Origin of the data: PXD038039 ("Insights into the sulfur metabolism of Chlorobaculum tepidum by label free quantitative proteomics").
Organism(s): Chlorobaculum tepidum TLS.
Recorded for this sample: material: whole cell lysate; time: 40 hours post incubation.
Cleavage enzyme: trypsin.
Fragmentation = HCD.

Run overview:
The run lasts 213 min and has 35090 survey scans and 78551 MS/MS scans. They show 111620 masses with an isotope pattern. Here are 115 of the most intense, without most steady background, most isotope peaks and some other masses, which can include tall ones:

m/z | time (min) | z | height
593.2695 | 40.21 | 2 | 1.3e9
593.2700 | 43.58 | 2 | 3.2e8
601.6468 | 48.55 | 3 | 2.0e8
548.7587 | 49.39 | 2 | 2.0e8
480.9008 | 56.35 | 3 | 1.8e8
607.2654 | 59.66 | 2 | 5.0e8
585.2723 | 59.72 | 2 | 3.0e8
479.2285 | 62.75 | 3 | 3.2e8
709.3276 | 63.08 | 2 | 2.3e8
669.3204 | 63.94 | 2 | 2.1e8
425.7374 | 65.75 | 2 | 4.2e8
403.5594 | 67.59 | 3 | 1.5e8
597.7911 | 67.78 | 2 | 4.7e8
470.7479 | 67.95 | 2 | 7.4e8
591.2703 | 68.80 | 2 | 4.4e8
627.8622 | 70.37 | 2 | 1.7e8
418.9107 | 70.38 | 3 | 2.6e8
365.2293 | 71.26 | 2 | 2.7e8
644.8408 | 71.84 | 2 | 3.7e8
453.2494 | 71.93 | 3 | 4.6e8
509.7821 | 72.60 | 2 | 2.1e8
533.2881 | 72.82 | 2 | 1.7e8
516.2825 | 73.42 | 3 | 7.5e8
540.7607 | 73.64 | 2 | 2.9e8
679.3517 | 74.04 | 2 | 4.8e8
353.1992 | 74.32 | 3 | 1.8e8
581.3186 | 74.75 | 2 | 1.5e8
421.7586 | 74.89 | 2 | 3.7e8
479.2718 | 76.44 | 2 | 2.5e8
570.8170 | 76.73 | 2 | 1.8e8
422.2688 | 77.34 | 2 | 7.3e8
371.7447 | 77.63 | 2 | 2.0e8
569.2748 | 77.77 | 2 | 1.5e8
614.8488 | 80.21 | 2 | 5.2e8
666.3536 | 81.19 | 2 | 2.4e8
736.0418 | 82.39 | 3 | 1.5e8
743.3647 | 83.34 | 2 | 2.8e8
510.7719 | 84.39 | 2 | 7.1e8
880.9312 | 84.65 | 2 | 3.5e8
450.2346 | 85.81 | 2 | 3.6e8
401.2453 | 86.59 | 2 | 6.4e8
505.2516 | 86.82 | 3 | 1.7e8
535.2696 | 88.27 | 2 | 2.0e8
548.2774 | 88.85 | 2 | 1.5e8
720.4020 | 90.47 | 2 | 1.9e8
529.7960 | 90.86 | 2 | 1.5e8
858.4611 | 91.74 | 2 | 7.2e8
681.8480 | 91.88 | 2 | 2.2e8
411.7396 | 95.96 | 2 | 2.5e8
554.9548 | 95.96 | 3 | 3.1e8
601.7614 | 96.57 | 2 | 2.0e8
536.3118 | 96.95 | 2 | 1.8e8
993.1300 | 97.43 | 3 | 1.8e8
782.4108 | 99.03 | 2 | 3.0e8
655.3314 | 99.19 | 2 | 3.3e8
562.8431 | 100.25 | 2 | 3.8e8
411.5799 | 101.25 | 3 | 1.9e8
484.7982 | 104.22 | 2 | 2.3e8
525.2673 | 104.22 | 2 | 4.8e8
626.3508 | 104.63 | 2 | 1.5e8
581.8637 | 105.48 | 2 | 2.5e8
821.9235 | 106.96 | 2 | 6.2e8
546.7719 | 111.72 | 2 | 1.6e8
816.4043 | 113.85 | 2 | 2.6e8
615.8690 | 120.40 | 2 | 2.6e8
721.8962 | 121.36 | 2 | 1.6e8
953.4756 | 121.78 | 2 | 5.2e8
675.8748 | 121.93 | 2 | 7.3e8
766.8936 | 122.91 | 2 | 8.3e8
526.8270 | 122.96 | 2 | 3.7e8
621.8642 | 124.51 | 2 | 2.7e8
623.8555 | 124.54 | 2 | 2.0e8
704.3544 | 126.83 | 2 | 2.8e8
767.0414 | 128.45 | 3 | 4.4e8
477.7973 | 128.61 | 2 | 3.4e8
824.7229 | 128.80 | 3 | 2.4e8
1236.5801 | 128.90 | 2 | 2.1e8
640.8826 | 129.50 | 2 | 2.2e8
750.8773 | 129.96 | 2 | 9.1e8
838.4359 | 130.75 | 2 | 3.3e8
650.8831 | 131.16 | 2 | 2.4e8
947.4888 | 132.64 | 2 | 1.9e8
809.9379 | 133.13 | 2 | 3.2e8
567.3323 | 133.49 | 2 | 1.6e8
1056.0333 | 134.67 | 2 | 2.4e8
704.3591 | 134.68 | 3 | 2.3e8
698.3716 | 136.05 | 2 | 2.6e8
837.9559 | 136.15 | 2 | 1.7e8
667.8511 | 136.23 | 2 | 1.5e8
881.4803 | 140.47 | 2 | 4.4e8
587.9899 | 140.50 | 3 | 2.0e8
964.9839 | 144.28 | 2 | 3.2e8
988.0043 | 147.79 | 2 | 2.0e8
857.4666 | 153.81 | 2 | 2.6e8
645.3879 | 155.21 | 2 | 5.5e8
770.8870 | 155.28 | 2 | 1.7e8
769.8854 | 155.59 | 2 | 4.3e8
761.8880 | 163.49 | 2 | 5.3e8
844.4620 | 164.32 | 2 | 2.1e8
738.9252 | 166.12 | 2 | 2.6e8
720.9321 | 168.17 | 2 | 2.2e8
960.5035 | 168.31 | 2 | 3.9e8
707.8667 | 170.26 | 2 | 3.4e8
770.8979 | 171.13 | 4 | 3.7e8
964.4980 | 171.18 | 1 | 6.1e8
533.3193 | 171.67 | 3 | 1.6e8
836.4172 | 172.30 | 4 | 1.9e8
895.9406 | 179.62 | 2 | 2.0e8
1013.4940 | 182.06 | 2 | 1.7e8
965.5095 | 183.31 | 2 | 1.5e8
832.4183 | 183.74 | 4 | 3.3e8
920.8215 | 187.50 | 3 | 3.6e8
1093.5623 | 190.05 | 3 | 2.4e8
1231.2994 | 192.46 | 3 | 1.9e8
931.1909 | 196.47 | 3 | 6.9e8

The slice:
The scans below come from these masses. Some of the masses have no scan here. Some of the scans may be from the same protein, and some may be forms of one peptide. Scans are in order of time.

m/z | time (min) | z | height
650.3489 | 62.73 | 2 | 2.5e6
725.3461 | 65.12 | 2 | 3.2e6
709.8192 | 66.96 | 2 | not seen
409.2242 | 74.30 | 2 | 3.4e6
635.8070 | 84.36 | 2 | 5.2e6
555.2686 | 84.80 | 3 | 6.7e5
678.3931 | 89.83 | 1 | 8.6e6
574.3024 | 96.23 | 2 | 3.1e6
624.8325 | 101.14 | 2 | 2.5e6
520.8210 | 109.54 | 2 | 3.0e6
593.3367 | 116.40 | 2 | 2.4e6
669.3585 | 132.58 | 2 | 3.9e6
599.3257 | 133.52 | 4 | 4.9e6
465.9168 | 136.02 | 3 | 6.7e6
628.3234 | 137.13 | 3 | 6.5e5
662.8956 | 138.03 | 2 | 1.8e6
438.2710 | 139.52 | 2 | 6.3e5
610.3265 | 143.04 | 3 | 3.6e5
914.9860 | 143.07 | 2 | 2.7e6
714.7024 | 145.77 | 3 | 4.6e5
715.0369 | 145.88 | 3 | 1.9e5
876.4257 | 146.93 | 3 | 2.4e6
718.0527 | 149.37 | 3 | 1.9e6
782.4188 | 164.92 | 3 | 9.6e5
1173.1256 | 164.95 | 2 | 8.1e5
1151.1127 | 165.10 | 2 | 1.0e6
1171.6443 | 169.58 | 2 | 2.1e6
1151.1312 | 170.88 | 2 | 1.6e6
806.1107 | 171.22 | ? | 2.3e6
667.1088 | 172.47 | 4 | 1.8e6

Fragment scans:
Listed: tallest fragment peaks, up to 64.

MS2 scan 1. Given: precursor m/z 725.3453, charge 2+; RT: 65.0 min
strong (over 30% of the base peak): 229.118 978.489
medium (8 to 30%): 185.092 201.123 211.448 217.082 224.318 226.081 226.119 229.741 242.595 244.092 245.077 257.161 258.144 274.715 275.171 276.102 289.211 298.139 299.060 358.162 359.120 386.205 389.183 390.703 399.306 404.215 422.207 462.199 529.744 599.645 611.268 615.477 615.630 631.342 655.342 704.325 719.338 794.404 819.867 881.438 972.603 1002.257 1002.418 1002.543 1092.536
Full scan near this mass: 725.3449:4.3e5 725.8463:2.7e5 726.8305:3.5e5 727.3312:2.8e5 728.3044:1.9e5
Proposed peptide: IDENPSYNIEQK
Match confidence: firm
Source protein: non-specific serine/threonine protein kinase (CT1526, Q8KC98)
Matched peaks: 185.092 (internal-PS), 201.123 (a2), 217.082 (internal-DE-CO), 226.081 (internal-EN-H2O), 229.118 (b2), 244.092 (internal-EN), 245.077 (internal-DE), 257.161 (y2-H2O), 258.144 (y2-NH3), 275.171 (y2), 358.162 (b3), 359.120 (internal-DEN), 386.205 (y3-H2O), 404.215 (y3), 462.199 (internal-NPSY), 631.342 (y5), 704.325 (internal-PSYNIE), 794.404 (y6), 881.438 (y7), 978.489 (y8), 1092.536 (y9)

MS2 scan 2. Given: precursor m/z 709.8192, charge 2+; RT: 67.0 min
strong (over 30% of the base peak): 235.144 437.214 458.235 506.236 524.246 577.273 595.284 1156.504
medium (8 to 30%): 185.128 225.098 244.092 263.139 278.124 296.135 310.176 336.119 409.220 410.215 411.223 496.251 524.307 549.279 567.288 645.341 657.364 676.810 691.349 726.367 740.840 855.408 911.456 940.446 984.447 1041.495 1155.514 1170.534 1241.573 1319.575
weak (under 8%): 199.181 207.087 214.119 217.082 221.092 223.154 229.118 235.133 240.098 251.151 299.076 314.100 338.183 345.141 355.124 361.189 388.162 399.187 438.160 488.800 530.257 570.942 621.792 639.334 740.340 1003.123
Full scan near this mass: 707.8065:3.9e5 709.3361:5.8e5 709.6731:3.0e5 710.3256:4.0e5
Proposed peptide: no peptide assigned

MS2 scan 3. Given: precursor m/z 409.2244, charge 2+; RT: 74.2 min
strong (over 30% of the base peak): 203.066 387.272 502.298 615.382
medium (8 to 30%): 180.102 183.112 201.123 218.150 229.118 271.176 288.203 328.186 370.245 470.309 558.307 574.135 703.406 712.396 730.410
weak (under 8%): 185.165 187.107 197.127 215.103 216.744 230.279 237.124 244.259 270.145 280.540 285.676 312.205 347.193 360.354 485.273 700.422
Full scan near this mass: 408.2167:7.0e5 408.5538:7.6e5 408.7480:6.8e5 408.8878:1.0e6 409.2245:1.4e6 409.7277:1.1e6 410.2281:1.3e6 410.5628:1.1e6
Proposed peptide: SDLDVIR
Match confidence: firm
Source protein: non-specific serine/threonine protein kinase (CT1526, Q8KC98)
Matched peaks: 187.107 (internal-DV-CO), 201.123 (internal-DL-CO), 203.066 (b2), 215.103 (internal-DV), 229.118 (internal-DL), 271.176 (y2-NH3), 288.203 (y2), 328.186 (internal-LDV), 370.245 (y3-NH3), 387.272 (y3), 485.273 (y4-NH3), 502.298 (y4), 615.382 (y5), 712.396 (y6-H2O), 730.410 (y6)

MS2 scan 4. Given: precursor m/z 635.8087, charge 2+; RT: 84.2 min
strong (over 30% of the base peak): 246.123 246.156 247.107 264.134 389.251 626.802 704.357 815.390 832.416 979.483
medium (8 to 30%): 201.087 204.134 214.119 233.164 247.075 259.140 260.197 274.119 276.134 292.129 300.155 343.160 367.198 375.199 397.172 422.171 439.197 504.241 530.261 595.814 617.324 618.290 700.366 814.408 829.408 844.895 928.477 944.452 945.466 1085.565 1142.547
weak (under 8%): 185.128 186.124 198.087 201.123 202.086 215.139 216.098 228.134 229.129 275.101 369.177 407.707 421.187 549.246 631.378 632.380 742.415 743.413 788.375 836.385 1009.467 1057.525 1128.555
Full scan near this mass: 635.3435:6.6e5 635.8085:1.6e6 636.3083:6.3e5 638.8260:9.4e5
Proposed peptide: QYFQSIEEAR
Match confidence: firm
Source protein: non-specific serine/threonine protein kinase (CT1526, Q8KC98)
Matched peaks: 198.087 (internal-QS-H2O), 201.087 (internal-EA), 201.123 (internal-SI), 216.098 (internal-QS), 229.129 (y2-NH3), 246.156 (y2), 264.134 (a2), 274.119 (b2-H2O), 275.101 (b2-NH3), 276.134 (internal-FQ), 292.129 (b2), 375.199 (y3), 407.707 (y7-H2O^2), 421.187 (b3-H2O), 422.171 (b3-NH3), 439.197 (b3), 504.241 (y4), 549.246 (b4-H2O), 617.324 (y5), 626.802 (parent-H2O^2), 704.357 (y6), 814.408 (y7-H2O), 815.390 (y7-NH3), 832.416 (y7), 979.483 (y8), 1142.547 (y9)
Further peaks fit a co-eluting peptide: AAAEVEGLYYGK [z=2] - 204.134 (y2), 214.119 (b3), 343.160 (b4), 367.198 (y3), 530.261 (y4), 700.366 (y6), 829.408 (y7), 928.477 (y8), 1057.525 (y9), 1128.555 (y10)

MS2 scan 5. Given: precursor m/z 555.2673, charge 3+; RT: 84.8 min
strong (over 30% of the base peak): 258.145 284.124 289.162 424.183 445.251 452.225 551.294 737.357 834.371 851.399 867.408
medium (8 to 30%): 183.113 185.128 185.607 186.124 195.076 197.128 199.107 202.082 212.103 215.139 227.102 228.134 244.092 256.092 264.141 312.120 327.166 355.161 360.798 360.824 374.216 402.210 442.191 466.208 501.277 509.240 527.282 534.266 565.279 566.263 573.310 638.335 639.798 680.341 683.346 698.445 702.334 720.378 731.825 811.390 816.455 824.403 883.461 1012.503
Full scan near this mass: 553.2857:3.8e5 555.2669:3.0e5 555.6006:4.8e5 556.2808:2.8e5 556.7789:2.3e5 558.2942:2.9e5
Proposed peptide: ALSNFSQDVHVGSM(ox)R
Match confidence: good
Source protein: Damage-inducible protein DinB (CT1840, Q8KBE7)
Matched peaks: 185.128 (b2), 402.210 (y4-CH4SO), 466.208 (y4), 501.277 (y5-CH4SO), 534.266 (y10-CH4SO^2), 565.279 (y5), 566.263 (y10^2), 638.335 (y6-CH4SO), 639.798 (y11^2), 702.334 (y6), 731.825 (y13-NH3^2)
Further peaks fit a co-eluting peptide: SKIINAEGEFQAAQR [z=3] - 374.216 (y3), 445.251 (y4), 573.310 (y5), 720.378 (y6)

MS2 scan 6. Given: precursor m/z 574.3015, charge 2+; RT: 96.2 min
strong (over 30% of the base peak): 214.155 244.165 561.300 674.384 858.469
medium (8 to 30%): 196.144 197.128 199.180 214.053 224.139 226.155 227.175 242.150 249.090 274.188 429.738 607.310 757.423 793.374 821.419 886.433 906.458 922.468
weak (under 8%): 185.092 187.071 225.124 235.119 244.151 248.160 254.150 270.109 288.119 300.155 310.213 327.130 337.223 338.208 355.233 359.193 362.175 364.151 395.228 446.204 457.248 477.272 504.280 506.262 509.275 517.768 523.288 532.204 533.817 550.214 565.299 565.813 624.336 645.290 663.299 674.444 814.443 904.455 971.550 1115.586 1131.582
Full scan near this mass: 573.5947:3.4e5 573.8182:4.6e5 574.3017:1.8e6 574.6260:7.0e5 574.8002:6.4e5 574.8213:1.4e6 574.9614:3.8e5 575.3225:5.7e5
Proposed peptide: QLIGETFDPK
Match confidence: firm
Source protein: non-specific serine/threonine protein kinase (CT1526, Q8KC98)
Matched peaks: 187.071 (internal-GE), 214.155 (a2), 224.139 (b2-H2O), 225.124 (b2-NH3), 226.155 (y2-H2O), 242.150 (b2), 244.165 (y2), 270.109 (internal-GET-H2O), 288.119 (internal-GET), 300.155 (internal-IGE), 337.223 (b3-H2O), 338.208 (b3-NH3), 355.233 (b3), 359.193 (y3), 364.151 (internal-TFD), 395.228 (b4-NH3), 506.262 (y4), 523.288 (b5-H2O), 565.299 (parent-H2O^2), 607.310 (y5), 624.336 (b6-H2O), 793.374 (y7), 886.433 (b8-H2O), 906.458 (y8)
Further peaks fit a co-eluting peptide: LLTM(ox)LGTEVR [z=2] - 227.175 (b2), 274.188 (y2), 504.280 (y4), 561.300 (y5), 674.384 (y6), 821.419 (y7), 922.468 (y8)

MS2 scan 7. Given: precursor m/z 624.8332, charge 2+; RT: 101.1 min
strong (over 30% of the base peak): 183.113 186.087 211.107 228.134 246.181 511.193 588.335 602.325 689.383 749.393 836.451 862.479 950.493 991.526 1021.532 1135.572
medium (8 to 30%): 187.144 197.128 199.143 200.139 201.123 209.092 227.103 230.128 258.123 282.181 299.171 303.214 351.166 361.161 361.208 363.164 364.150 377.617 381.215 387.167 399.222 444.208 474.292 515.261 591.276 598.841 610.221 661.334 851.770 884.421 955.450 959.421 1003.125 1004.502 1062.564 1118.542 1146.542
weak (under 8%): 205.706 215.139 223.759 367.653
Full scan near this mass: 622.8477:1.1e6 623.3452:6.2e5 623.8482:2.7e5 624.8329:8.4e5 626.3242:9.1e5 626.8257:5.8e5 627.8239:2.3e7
Proposed peptide: INANFTNLDVK
Match confidence: firm
Source protein: non-specific serine/threonine protein kinase (CT1526, Q8KC98)
Matched peaks: 186.087 (internal-NA), 200.139 (a2), 211.107 (b2-NH3), 228.134 (b2), 246.181 (y2), 299.171 (b3), 361.208 (y3), 363.164 (internal-NFT), 444.208 (internal-TNLD), 474.292 (y4), 588.335 (y5), 661.334 (b6), 689.383 (y6), 836.451 (y7), 950.493 (y8), 1004.502 (y9-NH3), 1021.532 (y9), 1118.542 (y10-NH3), 1135.572 (y10)

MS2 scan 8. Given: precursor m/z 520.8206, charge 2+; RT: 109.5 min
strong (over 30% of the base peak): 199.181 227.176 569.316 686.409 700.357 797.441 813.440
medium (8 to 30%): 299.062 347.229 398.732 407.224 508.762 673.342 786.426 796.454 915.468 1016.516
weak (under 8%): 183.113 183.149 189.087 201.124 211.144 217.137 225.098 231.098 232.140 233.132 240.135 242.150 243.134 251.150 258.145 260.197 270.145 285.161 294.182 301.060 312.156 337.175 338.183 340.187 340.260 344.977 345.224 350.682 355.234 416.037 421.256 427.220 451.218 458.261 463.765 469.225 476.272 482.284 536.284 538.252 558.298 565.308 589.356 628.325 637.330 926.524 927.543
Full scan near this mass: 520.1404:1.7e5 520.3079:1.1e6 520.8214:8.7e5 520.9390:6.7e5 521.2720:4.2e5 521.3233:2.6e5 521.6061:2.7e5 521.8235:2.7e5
Proposed peptide: IIQPLESLK
Match confidence: firm
Source protein: non-specific serine/threonine protein kinase (CT1526, Q8KC98)
Matched peaks: 183.113 (internal-SL-H2O), 183.149 (internal-PL-CO), 199.181 (a2), 201.124 (internal-SL), 211.144 (internal-PL), 227.176 (b2), 242.150 (internal-IQ), 243.134 (internal-LE), 260.197 (y2), 340.187 (internal-PLE), 347.229 (y3), 355.234 (b3), 398.732 (y7-H2O^2), 427.220 (internal-PLES), 458.261 (y4-H2O), 476.272 (y4), 589.356 (y5), 686.409 (y6), 796.454 (y7-H2O), 797.441 (y7-NH3), 927.543 (y8)
Further peaks fit a co-eluting peptide: STVGTVTEIHDFVR [z=3] - 189.087 (b2), 421.256 (y3), 536.284 (y4), 673.342 (y5), 786.426 (y6), 915.468 (y7), 1016.516 (y8)

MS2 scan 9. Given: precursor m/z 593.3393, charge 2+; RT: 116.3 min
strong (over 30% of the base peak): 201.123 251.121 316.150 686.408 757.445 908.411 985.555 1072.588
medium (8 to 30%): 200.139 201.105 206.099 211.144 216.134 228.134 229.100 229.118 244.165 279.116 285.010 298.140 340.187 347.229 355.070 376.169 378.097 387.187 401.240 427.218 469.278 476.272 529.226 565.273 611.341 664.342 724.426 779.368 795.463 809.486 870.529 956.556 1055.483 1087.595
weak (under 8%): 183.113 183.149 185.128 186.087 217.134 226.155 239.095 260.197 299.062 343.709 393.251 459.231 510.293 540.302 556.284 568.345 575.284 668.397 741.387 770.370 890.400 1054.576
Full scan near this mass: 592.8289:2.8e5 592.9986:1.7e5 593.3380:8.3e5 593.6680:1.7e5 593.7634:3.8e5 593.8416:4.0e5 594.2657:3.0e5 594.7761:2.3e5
Proposed peptide: ISDIAPLESLK
Match confidence: firm
Source protein: non-specific serine/threonine protein kinase (CT1526, Q8KC98)
Matched peaks: 183.113 (b2-H2O), 183.149 (internal-PL-CO), 185.128 (internal-IA), 201.123 (b2), 211.144 (internal-PL), 229.118 (internal-DI), 260.197 (y2), 298.140 (b3-H2O), 316.150 (b3), 340.187 (internal-PLE), 343.709 (y6^2), 347.229 (y3), 387.187 (internal-SDIA), 427.218 (internal-PLES), 476.272 (y4), 540.302 (internal-PLESL), 668.397 (y6-H2O), 686.408 (y6), 757.445 (y7), 870.529 (y8), 985.555 (y9), 1054.576 (y10-H2O), 1072.588 (y10)
Further peaks fit a co-eluting peptide: NLKQEQQLALTSYIK [z=3] - 228.134 (b2), 510.293 (y4), 611.341 (y5), 724.426 (y6), 741.387 (b6), 795.463 (y7)

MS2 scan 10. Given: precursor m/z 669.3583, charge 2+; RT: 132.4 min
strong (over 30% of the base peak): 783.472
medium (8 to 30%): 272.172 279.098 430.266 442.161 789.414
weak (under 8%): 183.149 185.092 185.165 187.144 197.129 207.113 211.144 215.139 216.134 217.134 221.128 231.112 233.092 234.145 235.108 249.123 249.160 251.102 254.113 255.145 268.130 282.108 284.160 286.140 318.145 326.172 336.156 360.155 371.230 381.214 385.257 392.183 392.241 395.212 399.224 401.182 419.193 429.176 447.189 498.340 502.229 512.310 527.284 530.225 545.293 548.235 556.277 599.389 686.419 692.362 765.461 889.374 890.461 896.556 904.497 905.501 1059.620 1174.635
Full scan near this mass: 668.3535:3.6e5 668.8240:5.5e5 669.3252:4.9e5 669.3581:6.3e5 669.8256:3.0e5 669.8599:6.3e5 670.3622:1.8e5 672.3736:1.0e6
Proposed peptide: YDYLPSTIIPR
Match confidence: firm
Source protein: non-specific serine/threonine protein kinase (CT1526, Q8KC98)
Matched peaks: 183.149 (internal-LP-CO), 185.092 (internal-PS), 187.144 (internal-TI-CO), 197.129 (internal-TI-H2O), 211.144 (internal-LP), 215.139 (internal-TI), 251.102 (a2), 255.145 (y2-NH3), 268.130 (internal-PST-H2O), 272.172 (y2), 279.098 (b2), 286.140 (internal-PST), 385.257 (y3), 392.183 (internal-DYL), 392.241 (y7^2), 399.224 (internal-LPST), 442.161 (b3), 498.340 (y4), 512.310 (internal-PSTII), 599.389 (y5), 686.419 (y6), 765.461 (y7-H2O), 783.472 (y7), 896.556 (y8), 1059.620 (y9)

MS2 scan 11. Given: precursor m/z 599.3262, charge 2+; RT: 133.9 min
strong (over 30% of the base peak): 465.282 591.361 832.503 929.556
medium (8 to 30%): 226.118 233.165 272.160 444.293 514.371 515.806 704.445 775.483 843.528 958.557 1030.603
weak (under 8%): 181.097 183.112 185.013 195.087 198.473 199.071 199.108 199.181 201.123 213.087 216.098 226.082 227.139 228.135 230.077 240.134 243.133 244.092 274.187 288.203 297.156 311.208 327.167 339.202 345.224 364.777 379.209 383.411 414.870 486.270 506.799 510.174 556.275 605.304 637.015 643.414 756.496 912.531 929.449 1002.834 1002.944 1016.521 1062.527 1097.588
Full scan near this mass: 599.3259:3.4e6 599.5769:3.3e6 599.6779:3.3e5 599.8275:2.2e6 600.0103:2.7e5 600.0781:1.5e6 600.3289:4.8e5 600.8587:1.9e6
Proposed peptide: unknown

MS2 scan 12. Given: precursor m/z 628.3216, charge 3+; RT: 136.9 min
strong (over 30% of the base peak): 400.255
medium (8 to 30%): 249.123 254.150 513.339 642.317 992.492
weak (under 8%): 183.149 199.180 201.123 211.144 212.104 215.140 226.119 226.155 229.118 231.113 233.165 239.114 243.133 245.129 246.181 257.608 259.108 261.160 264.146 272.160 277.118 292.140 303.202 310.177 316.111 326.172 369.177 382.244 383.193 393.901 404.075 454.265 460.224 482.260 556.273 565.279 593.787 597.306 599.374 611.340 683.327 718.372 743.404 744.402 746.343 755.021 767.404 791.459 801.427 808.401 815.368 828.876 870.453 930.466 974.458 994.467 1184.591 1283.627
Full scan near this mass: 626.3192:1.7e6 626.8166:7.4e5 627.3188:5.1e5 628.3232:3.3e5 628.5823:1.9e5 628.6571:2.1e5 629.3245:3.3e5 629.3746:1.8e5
Proposed peptide: EFIPLPGHPDELVEYK
Match confidence: good
Source protein: non-specific serine/threonine protein kinase (CT1526, Q8KC98)
Matched peaks: 249.123 (a2), 259.108 (b2-H2O), 277.118 (b2), 310.177 (y2), 556.273 (y9-H2O^2), 565.279 (y9^2), 593.787 (y10^2), 642.317 (y11^2), 992.492 (y8), 1283.627 (y11)

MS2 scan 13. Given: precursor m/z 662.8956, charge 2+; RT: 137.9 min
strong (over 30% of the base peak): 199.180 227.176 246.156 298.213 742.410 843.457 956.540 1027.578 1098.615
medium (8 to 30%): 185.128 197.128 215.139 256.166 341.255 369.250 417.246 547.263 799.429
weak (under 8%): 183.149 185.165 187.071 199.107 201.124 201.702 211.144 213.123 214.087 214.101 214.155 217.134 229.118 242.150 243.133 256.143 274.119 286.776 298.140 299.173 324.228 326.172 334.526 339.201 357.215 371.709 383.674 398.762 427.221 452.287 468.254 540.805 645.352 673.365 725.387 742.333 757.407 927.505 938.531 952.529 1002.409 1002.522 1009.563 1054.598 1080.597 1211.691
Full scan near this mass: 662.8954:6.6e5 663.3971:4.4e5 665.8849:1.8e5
Proposed peptide: LLAALTPVELER
Match confidence: firm
Source protein: Damage-inducible protein DinB (CT1840, Q8KBE7)
Matched peaks: 185.128 (internal-LA), 197.128 (internal-PV), 199.107 (internal-TP), 199.180 (a2), 201.124 (internal-VE-CO), 215.139 (internal-LT), 227.176 (b2), 229.118 (internal-VE), 243.133 (internal-EL), 256.166 (internal-LAA), 298.213 (b3), 326.172 (internal-PVE), 341.255 (a4), 357.215 (internal-AALT), 369.250 (b4), 371.709 (y6^2), 417.246 (y3), 427.221 (internal-TPVE), 540.805 (y10-H2O^2), 645.352 (y5), 725.387 (y6-NH3), 742.410 (y6), 843.457 (y7), 938.531 (y8-H2O), 956.540 (y8), 1009.563 (y9-H2O), 1027.578 (y9), 1080.597 (y10-H2O), 1098.615 (y10), 1211.691 (y11)

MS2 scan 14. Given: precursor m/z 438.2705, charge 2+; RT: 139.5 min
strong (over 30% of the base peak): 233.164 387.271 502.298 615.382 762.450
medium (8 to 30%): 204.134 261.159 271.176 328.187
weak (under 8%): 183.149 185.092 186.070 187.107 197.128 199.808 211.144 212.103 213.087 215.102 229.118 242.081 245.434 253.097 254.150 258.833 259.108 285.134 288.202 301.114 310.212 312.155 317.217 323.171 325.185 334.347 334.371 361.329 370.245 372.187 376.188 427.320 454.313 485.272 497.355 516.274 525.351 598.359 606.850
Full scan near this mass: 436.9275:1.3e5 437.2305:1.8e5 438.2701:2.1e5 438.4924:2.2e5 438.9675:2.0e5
Proposed peptide: IFLDVLR
Match confidence: firm
Source protein: Damage-inducible protein DinB (CT1840, Q8KBE7)
Matched peaks: 187.107 (internal-DV-CO), 215.102 (internal-DV), 229.118 (internal-LD), 233.164 (a2), 261.159 (b2), 271.176 (y2-NH3), 288.202 (y2), 328.187 (internal-LDV), 370.245 (y3-NH3), 376.188 (internal-FLD), 387.271 (y3), 485.272 (y4-NH3), 502.298 (y4), 598.359 (y5-NH3), 615.382 (y5), 762.450 (y6)

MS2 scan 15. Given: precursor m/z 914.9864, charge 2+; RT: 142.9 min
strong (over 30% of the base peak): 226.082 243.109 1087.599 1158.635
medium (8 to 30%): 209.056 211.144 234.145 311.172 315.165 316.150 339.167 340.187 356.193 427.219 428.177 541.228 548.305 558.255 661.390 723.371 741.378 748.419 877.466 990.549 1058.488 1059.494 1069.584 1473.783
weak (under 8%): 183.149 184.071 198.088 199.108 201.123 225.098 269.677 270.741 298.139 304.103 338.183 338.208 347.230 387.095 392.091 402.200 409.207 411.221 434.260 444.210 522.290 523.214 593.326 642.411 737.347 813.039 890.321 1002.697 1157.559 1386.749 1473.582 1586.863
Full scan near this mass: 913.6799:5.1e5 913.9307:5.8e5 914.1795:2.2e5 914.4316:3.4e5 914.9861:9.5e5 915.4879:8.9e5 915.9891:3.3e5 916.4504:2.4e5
Proposed peptide: NQISDIAPLESLNSLSK
Match confidence: firm
Source protein: non-specific serine/threonine protein kinase (CT1526, Q8KC98)
Matched peaks: 183.149 (internal-PL-CO), 201.123 (internal-IS), 211.144 (internal-PL), 225.098 (b2-H2O), 226.082 (b2-NH3), 234.145 (y2), 243.109 (b2), 298.139 (internal-ISD-H2O), 315.165 (internal-SLN), 316.150 (internal-ISD), 338.183 (b3-H2O), 339.167 (b3-NH3), 340.187 (internal-PLE), 347.230 (y3), 356.193 (b3), 402.200 (internal-SLNS), 411.221 (internal-APLE), 427.219 (internal-PLES), 434.260 (y4), 444.210 (internal-QISD), 541.228 (b5-NH3), 548.305 (y5), 558.255 (b5), 661.390 (y6), 748.419 (y7), 877.466 (y8), 990.549 (y9), 1069.584 (y10-H2O), 1087.599 (y10), 1158.635 (y11), 1386.749 (y13), 1473.783 (y14), 1586.863 (y15)

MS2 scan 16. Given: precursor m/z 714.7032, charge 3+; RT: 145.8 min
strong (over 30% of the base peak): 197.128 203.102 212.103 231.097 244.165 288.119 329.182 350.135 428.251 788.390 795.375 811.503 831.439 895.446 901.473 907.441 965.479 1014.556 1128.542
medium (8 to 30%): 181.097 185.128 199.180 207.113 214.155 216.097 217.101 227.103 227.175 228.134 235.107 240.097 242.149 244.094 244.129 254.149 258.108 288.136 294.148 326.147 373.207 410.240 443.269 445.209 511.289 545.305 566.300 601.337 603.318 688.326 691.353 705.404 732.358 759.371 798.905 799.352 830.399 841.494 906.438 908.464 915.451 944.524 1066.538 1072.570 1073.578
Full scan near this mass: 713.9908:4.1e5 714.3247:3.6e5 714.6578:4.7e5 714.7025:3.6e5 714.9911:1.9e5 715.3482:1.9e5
Proposed peptide: NGHLNTSALGYILNEEQIR
Match confidence: good
Source protein: non-specific serine/threonine protein kinase (CT1526, Q8KC98)
Matched peaks: 242.149 (internal-ALG), 329.182 (internal-LNT), 373.207 (internal-TSAL), 545.305 (y4), 788.390 (y6), 795.375 (b8), 901.473 (y7), 908.464 (b9), 965.479 (b10), 1014.556 (y8), 1128.542 (b11)
Further peaks fit a co-eluting peptide: KDAPEFAFWDENFDPSPK [z=3] - 244.129 (b2), 244.165 (y2), 428.251 (y4), 688.326 (b6), 759.371 (b7), 906.438 (b8)

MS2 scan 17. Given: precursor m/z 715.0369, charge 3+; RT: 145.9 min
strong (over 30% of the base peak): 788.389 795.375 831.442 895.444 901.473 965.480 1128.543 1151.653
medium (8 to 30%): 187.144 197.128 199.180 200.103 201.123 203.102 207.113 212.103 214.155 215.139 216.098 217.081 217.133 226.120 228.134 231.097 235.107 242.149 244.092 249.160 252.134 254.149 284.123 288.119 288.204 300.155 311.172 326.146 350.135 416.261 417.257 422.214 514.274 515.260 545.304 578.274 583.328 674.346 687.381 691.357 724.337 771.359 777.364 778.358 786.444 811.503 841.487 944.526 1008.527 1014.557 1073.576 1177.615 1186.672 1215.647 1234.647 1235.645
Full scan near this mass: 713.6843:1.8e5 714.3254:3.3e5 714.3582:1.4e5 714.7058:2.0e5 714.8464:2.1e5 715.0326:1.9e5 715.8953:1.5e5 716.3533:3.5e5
Proposed peptide: NGHLNTSALGYILNEEQIR picked at isotope +1
Match confidence: firm
Source protein: non-specific serine/threonine protein kinase (CT1526, Q8KC98)
Matched peaks: 242.149 (internal-ALG), 288.204 (y2), 416.261 (y3), 422.214 (b4), 545.304 (y4), 674.346 (y5), 724.337 (b7), 771.359 (y6-NH3), 777.364 (b8-H2O), 788.389 (y6), 795.375 (b8), 901.473 (y7), 965.480 (b10), 1014.557 (y8), 1128.543 (b11), 1177.615 (y9), 1234.647 (y10), 1235.645 (y10 iso1)

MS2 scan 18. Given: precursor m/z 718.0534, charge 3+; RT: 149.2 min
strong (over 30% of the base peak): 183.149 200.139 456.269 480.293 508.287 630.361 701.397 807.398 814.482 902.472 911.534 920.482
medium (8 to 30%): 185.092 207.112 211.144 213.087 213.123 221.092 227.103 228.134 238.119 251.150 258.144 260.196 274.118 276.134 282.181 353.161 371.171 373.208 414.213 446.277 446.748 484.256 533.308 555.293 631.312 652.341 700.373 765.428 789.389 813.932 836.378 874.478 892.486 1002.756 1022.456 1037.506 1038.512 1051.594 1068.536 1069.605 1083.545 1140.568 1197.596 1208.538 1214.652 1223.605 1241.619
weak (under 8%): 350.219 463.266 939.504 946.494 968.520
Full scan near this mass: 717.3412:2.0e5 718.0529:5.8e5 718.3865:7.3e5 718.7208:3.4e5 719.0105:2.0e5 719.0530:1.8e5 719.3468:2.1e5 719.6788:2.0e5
Proposed peptide: SAVLHPDSIYGTPLAPSWIK
Match confidence: firm
Source protein: non-specific serine/threonine protein kinase (CT1526, Q8KC98)
Matched peaks: 183.149 (internal-PL-CO), 185.092 (internal-PS), 211.144 (internal-PL), 213.087 (internal-PD), 221.092 (internal-YG), 251.150 (internal-LH), 258.144 (b3), 260.196 (y2), 274.118 (internal-SW), 282.181 (internal-PLA), 350.219 (internal-VLH), 353.161 (internal-PSW-H2O), 371.171 (internal-PSW), 446.277 (y3), 456.269 (y8^2), 480.293 (a5), 484.256 (internal-PSWI), 508.287 (b5), 533.308 (y4), 630.361 (y5), 652.341 (internal-PLAPSW), 701.397 (y6), 789.389 (b8-H2O), 807.398 (b8), 813.932 (y15-H2O^2), 814.482 (y7), 892.486 (a9), 902.472 (b9-H2O), 911.534 (y8), 920.482 (b9), 1051.594 (y10-H2O), 1069.605 (y10), 1083.545 (b10), 1140.568 (b11), 1214.652 (y11-H2O), 1223.605 (b12-H2O), 1241.619 (b12)

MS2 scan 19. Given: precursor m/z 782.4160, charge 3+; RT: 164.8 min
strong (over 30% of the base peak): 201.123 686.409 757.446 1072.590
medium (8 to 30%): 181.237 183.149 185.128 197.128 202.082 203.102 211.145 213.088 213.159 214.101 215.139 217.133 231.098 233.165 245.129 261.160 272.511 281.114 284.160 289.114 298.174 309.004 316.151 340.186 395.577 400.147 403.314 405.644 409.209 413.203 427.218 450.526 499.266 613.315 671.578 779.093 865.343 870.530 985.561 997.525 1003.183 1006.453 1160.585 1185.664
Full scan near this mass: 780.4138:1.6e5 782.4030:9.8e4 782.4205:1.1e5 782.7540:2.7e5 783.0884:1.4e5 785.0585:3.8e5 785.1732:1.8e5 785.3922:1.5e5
Relative to scan 9, this peptide measures about 1159.56 Da heavier. Shared peaks include that scan's y6, y7, y8, y9 and y10.
Proposed peptide: SLTELSLSSNQISDIAPLESLK
Match confidence: good
Source protein: non-specific serine/threonine protein kinase (CT1526, Q8KC98)
Matched peaks: 183.149 (internal-PL-CO), 185.128 (internal-IA), 197.128 (internal-LT-H2O), 201.123 (b2), 202.082 (internal-SN), 203.102 (internal-TE-CO), 211.145 (internal-PL), 213.088 (internal-TE-H2O), 215.139 (internal-LT), 231.098 (internal-TE), 284.160 (b3-H2O), 289.114 (internal-SSN), 316.151 (internal-ISD), 340.186 (internal-PLE), 413.203 (b4-H2O), 427.218 (internal-PLES), 613.315 (b6-H2O), 686.409 (y6), 757.446 (y7), 870.530 (y8), 985.561 (y9), 1072.590 (y10), 1160.585 (b11), 1185.664 (y11)

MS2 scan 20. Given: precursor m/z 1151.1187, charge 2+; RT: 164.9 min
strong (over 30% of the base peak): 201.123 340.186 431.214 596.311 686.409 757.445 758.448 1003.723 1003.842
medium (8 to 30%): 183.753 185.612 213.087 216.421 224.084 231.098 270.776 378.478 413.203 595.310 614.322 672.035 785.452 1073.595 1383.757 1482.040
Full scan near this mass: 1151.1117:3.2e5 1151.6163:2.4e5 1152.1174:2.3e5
Proposed peptide: SLTELSLSGNNISDIAPLESLK
Match confidence: tentative
Source protein: non-specific serine/threonine protein kinase (CT1526, Q8KC98), if the peptide is right
Matched peaks: 201.123 (b2), 340.186 (internal-PLE), 413.203 (b4-H2O), 431.214 (b4), 686.409 (y6), 757.445 (y7)

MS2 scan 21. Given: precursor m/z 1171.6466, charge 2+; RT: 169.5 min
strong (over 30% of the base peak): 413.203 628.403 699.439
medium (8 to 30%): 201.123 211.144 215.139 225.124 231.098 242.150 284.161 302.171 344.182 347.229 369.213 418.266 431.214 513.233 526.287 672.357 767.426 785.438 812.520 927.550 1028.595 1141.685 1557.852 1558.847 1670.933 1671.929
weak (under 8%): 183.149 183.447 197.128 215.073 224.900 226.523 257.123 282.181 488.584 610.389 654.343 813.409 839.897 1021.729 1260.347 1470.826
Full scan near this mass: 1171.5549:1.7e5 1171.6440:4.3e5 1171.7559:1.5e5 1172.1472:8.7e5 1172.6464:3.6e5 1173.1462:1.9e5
Proposed peptide: SLTELQLSSNQITDIAPLASLK
Match confidence: firm
Source protein: non-specific serine/threonine protein kinase (CT1526, Q8KC98)
Matched peaks: 183.149 (internal-PL-CO), 197.128 (internal-LT-H2O), 201.123 (b2), 211.144 (internal-PL), 215.139 (internal-LT), 231.098 (internal-TE), 242.150 (internal-LQ), 282.181 (internal-IAP), 284.161 (b3-H2O), 302.171 (b3), 344.182 (internal-LTE), 347.229 (y3), 369.213 (internal-PLAS), 413.203 (b4-H2O), 418.266 (y4), 431.214 (b4), 526.287 (b5-H2O), 610.389 (y6-H2O), 628.403 (y6), 654.343 (b6-H2O), 672.357 (b6), 699.439 (y7), 767.426 (b7-H2O), 785.438 (b7), 812.520 (y8), 927.550 (y9), 1028.595 (y10), 1141.685 (y11), 1470.826 (y14), 1557.852 (y15), 1558.847 (y15 iso1), 1670.933 (y16), 1671.929 (y16 iso1)

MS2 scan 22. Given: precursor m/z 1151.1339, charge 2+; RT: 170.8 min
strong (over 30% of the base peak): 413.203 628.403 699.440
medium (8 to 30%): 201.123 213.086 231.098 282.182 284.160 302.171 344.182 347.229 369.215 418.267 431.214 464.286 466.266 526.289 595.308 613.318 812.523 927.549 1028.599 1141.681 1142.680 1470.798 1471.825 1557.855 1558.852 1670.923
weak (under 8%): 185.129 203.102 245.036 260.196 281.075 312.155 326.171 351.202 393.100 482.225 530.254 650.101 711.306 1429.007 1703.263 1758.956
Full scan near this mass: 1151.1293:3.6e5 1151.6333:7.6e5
Proposed peptide: SLTELSLSSNQITDIAPLASLK
Match confidence: firm
Source protein: non-specific serine/threonine protein kinase (CT1526, Q8KC98)
Matched peaks: 185.129 (internal-IA), 201.123 (b2), 203.102 (internal-TE-CO), 213.086 (internal-TE-H2O), 231.098 (internal-TE), 260.196 (y2), 282.182 (internal-IAP), 284.160 (b3-H2O), 302.171 (b3), 326.171 (internal-LTE-H2O), 344.182 (internal-LTE), 347.229 (y3), 369.215 (internal-PLAS), 413.203 (b4-H2O), 418.267 (y4), 431.214 (b4), 526.289 (b5-H2O), 613.318 (b6-H2O), 628.403 (y6), 699.440 (y7), 812.523 (y8), 927.549 (y9), 1028.599 (y10), 1141.681 (y11), 1142.680 (y11 iso1), 1557.855 (y15), 1558.852 (y15 iso1), 1670.923 (y16)

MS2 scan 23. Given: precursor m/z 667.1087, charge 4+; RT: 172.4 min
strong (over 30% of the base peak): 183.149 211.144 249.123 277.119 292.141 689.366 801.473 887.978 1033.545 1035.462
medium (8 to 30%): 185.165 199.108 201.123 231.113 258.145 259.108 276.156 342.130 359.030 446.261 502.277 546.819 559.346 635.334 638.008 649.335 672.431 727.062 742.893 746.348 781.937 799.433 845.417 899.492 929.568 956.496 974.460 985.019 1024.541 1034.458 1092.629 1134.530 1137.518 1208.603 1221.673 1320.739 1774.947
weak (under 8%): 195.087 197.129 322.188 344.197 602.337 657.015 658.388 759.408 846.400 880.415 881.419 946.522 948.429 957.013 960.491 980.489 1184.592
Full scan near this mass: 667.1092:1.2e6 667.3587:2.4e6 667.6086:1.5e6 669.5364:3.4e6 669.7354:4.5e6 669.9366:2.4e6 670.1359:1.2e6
Against scan 12, this peptide measures about 782.46 Da heavier. Recurring here: scan 12's b2. Shifted by that mass, divided by the ion's charge: scan 12's y2 to 1092.629 (y9 here), y8 to 1774.947 (y15 here), y10^2 to 985.019 (y17^2 here), y11^2 to 1033.545 (y18^2 here).
Proposed peptide: EFIPLPGHPDELVEYKELLGLEK
Match confidence: firm
Source protein: non-specific serine/threonine protein kinase (CT1526, Q8KC98)
Matched peaks: 183.149 (internal-IP-CO), 195.087 (internal-GH), 211.144 (internal-IP), 249.123 (a2), 258.145 (y2-H2O), 259.108 (b2-H2O), 276.156 (y2), 277.119 (b2), 292.141 (internal-PGH), 342.130 (internal-PDE), 446.261 (y4), 502.277 (internal-PLPGH), 546.819 (y9^2), 559.346 (y5), 602.337 (y10-H2O^2), 638.008 (y16^3), 657.015 (y17^3), 672.431 (y6), 689.366 (y18^3), 727.062 (y19^3), 759.408 (y20^3), 781.937 (y13^2), 801.473 (y7), 887.978 (y15^2), 929.568 (y8), 985.019 (y17^2), 1024.541 (y18-H2O^2), 1033.545 (y18^2), 1092.629 (y9), 1221.673 (y10), 1320.739 (y11), 1774.947 (y15)

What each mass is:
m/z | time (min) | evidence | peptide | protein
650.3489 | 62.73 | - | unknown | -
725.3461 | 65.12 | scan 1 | IDENPSYNIEQK | non-specific serine/threonine protein kinase (Q8KC98)
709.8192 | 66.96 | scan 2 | unknown | -
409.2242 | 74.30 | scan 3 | SDLDVIR | non-specific serine/threonine protein kinase (Q8KC98)
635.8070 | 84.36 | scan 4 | QYFQSIEEAR | non-specific serine/threonine protein kinase (Q8KC98)
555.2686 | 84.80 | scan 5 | ALSNFSQDVHVGSM(ox)R | Damage-inducible protein DinB (Q8KBE7)
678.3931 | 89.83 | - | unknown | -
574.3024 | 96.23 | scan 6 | QLIGETFDPK | non-specific serine/threonine protein kinase (Q8KC98)
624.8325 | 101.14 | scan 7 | INANFTNLDVK | non-specific serine/threonine protein kinase (Q8KC98)
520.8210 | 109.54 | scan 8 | IIQPLESLK | non-specific serine/threonine protein kinase (Q8KC98)
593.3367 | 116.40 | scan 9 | ISDIAPLESLK | non-specific serine/threonine protein kinase (Q8KC98)
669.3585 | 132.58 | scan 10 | YDYLPSTIIPR | non-specific serine/threonine protein kinase (Q8KC98)
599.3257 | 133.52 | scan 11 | unknown | -
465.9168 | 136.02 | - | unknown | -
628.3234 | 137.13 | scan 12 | EFIPLPGHPDELVEYK | non-specific serine/threonine protein kinase (Q8KC98)
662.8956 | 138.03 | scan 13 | LLAALTPVELER | Damage-inducible protein DinB (Q8KBE7)
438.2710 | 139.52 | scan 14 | IFLDVLR | Damage-inducible protein DinB (Q8KBE7)
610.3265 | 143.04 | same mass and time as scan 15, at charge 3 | NQISDIAPLESLNSLSK | non-specific serine/threonine protein kinase (Q8KC98)
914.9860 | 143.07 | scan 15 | NQISDIAPLESLNSLSK | non-specific serine/threonine protein kinase (Q8KC98)
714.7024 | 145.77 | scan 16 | NGHLNTSALGYILNEEQIR | non-specific serine/threonine protein kinase (Q8KC98)
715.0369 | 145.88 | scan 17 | NGHLNTSALGYILNEEQIR picked at isotope +1 | non-specific serine/threonine protein kinase (Q8KC98)
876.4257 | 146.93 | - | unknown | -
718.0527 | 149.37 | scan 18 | SAVLHPDSIYGTPLAPSWIK | non-specific serine/threonine protein kinase (Q8KC98)
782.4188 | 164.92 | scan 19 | SLTELSLSSNQISDIAPLESLK | non-specific serine/threonine protein kinase (Q8KC98)
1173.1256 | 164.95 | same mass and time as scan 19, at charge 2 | SLTELSLSSNQISDIAPLESLK | non-specific serine/threonine protein kinase (Q8KC98)
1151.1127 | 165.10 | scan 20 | SLTELSLSGNNISDIAPLESLK (uncertain) | non-specific serine/threonine protein kinase (Q8KC98), if the peptide is right
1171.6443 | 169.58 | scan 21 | SLTELQLSSNQITDIAPLASLK | non-specific serine/threonine protein kinase (Q8KC98)
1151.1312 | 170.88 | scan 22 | SLTELSLSSNQITDIAPLASLK | non-specific serine/threonine protein kinase (Q8KC98)
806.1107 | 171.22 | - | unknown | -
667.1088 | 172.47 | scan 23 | EFIPLPGHPDELVEYKELLGLEK | non-specific serine/threonine protein kinase (Q8KC98)

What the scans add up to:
- Scans 1, 3, 4, 6, 7, 8, 9, 10, 12, 15, 16, 17, 18, 19, 21, 22 and 23: 16 peptides of non-specific serine/threonine protein kinase (CT1526, Q8KC98). These scans cover residues 2-8, 55-63, 119-151, 174-217, 271-287, 432-441, 471-480, 571-582, 615-634, 716-734, 802-812 and 879-912 of its 1102 residues. Scan 20 may belong here too.
- Scans 5, 13 and 14: 3 peptides of Damage-inducible protein DinB (CT1840, Q8KBE7). These scans cover residues 50-56 and 72-98 of its 172 residues.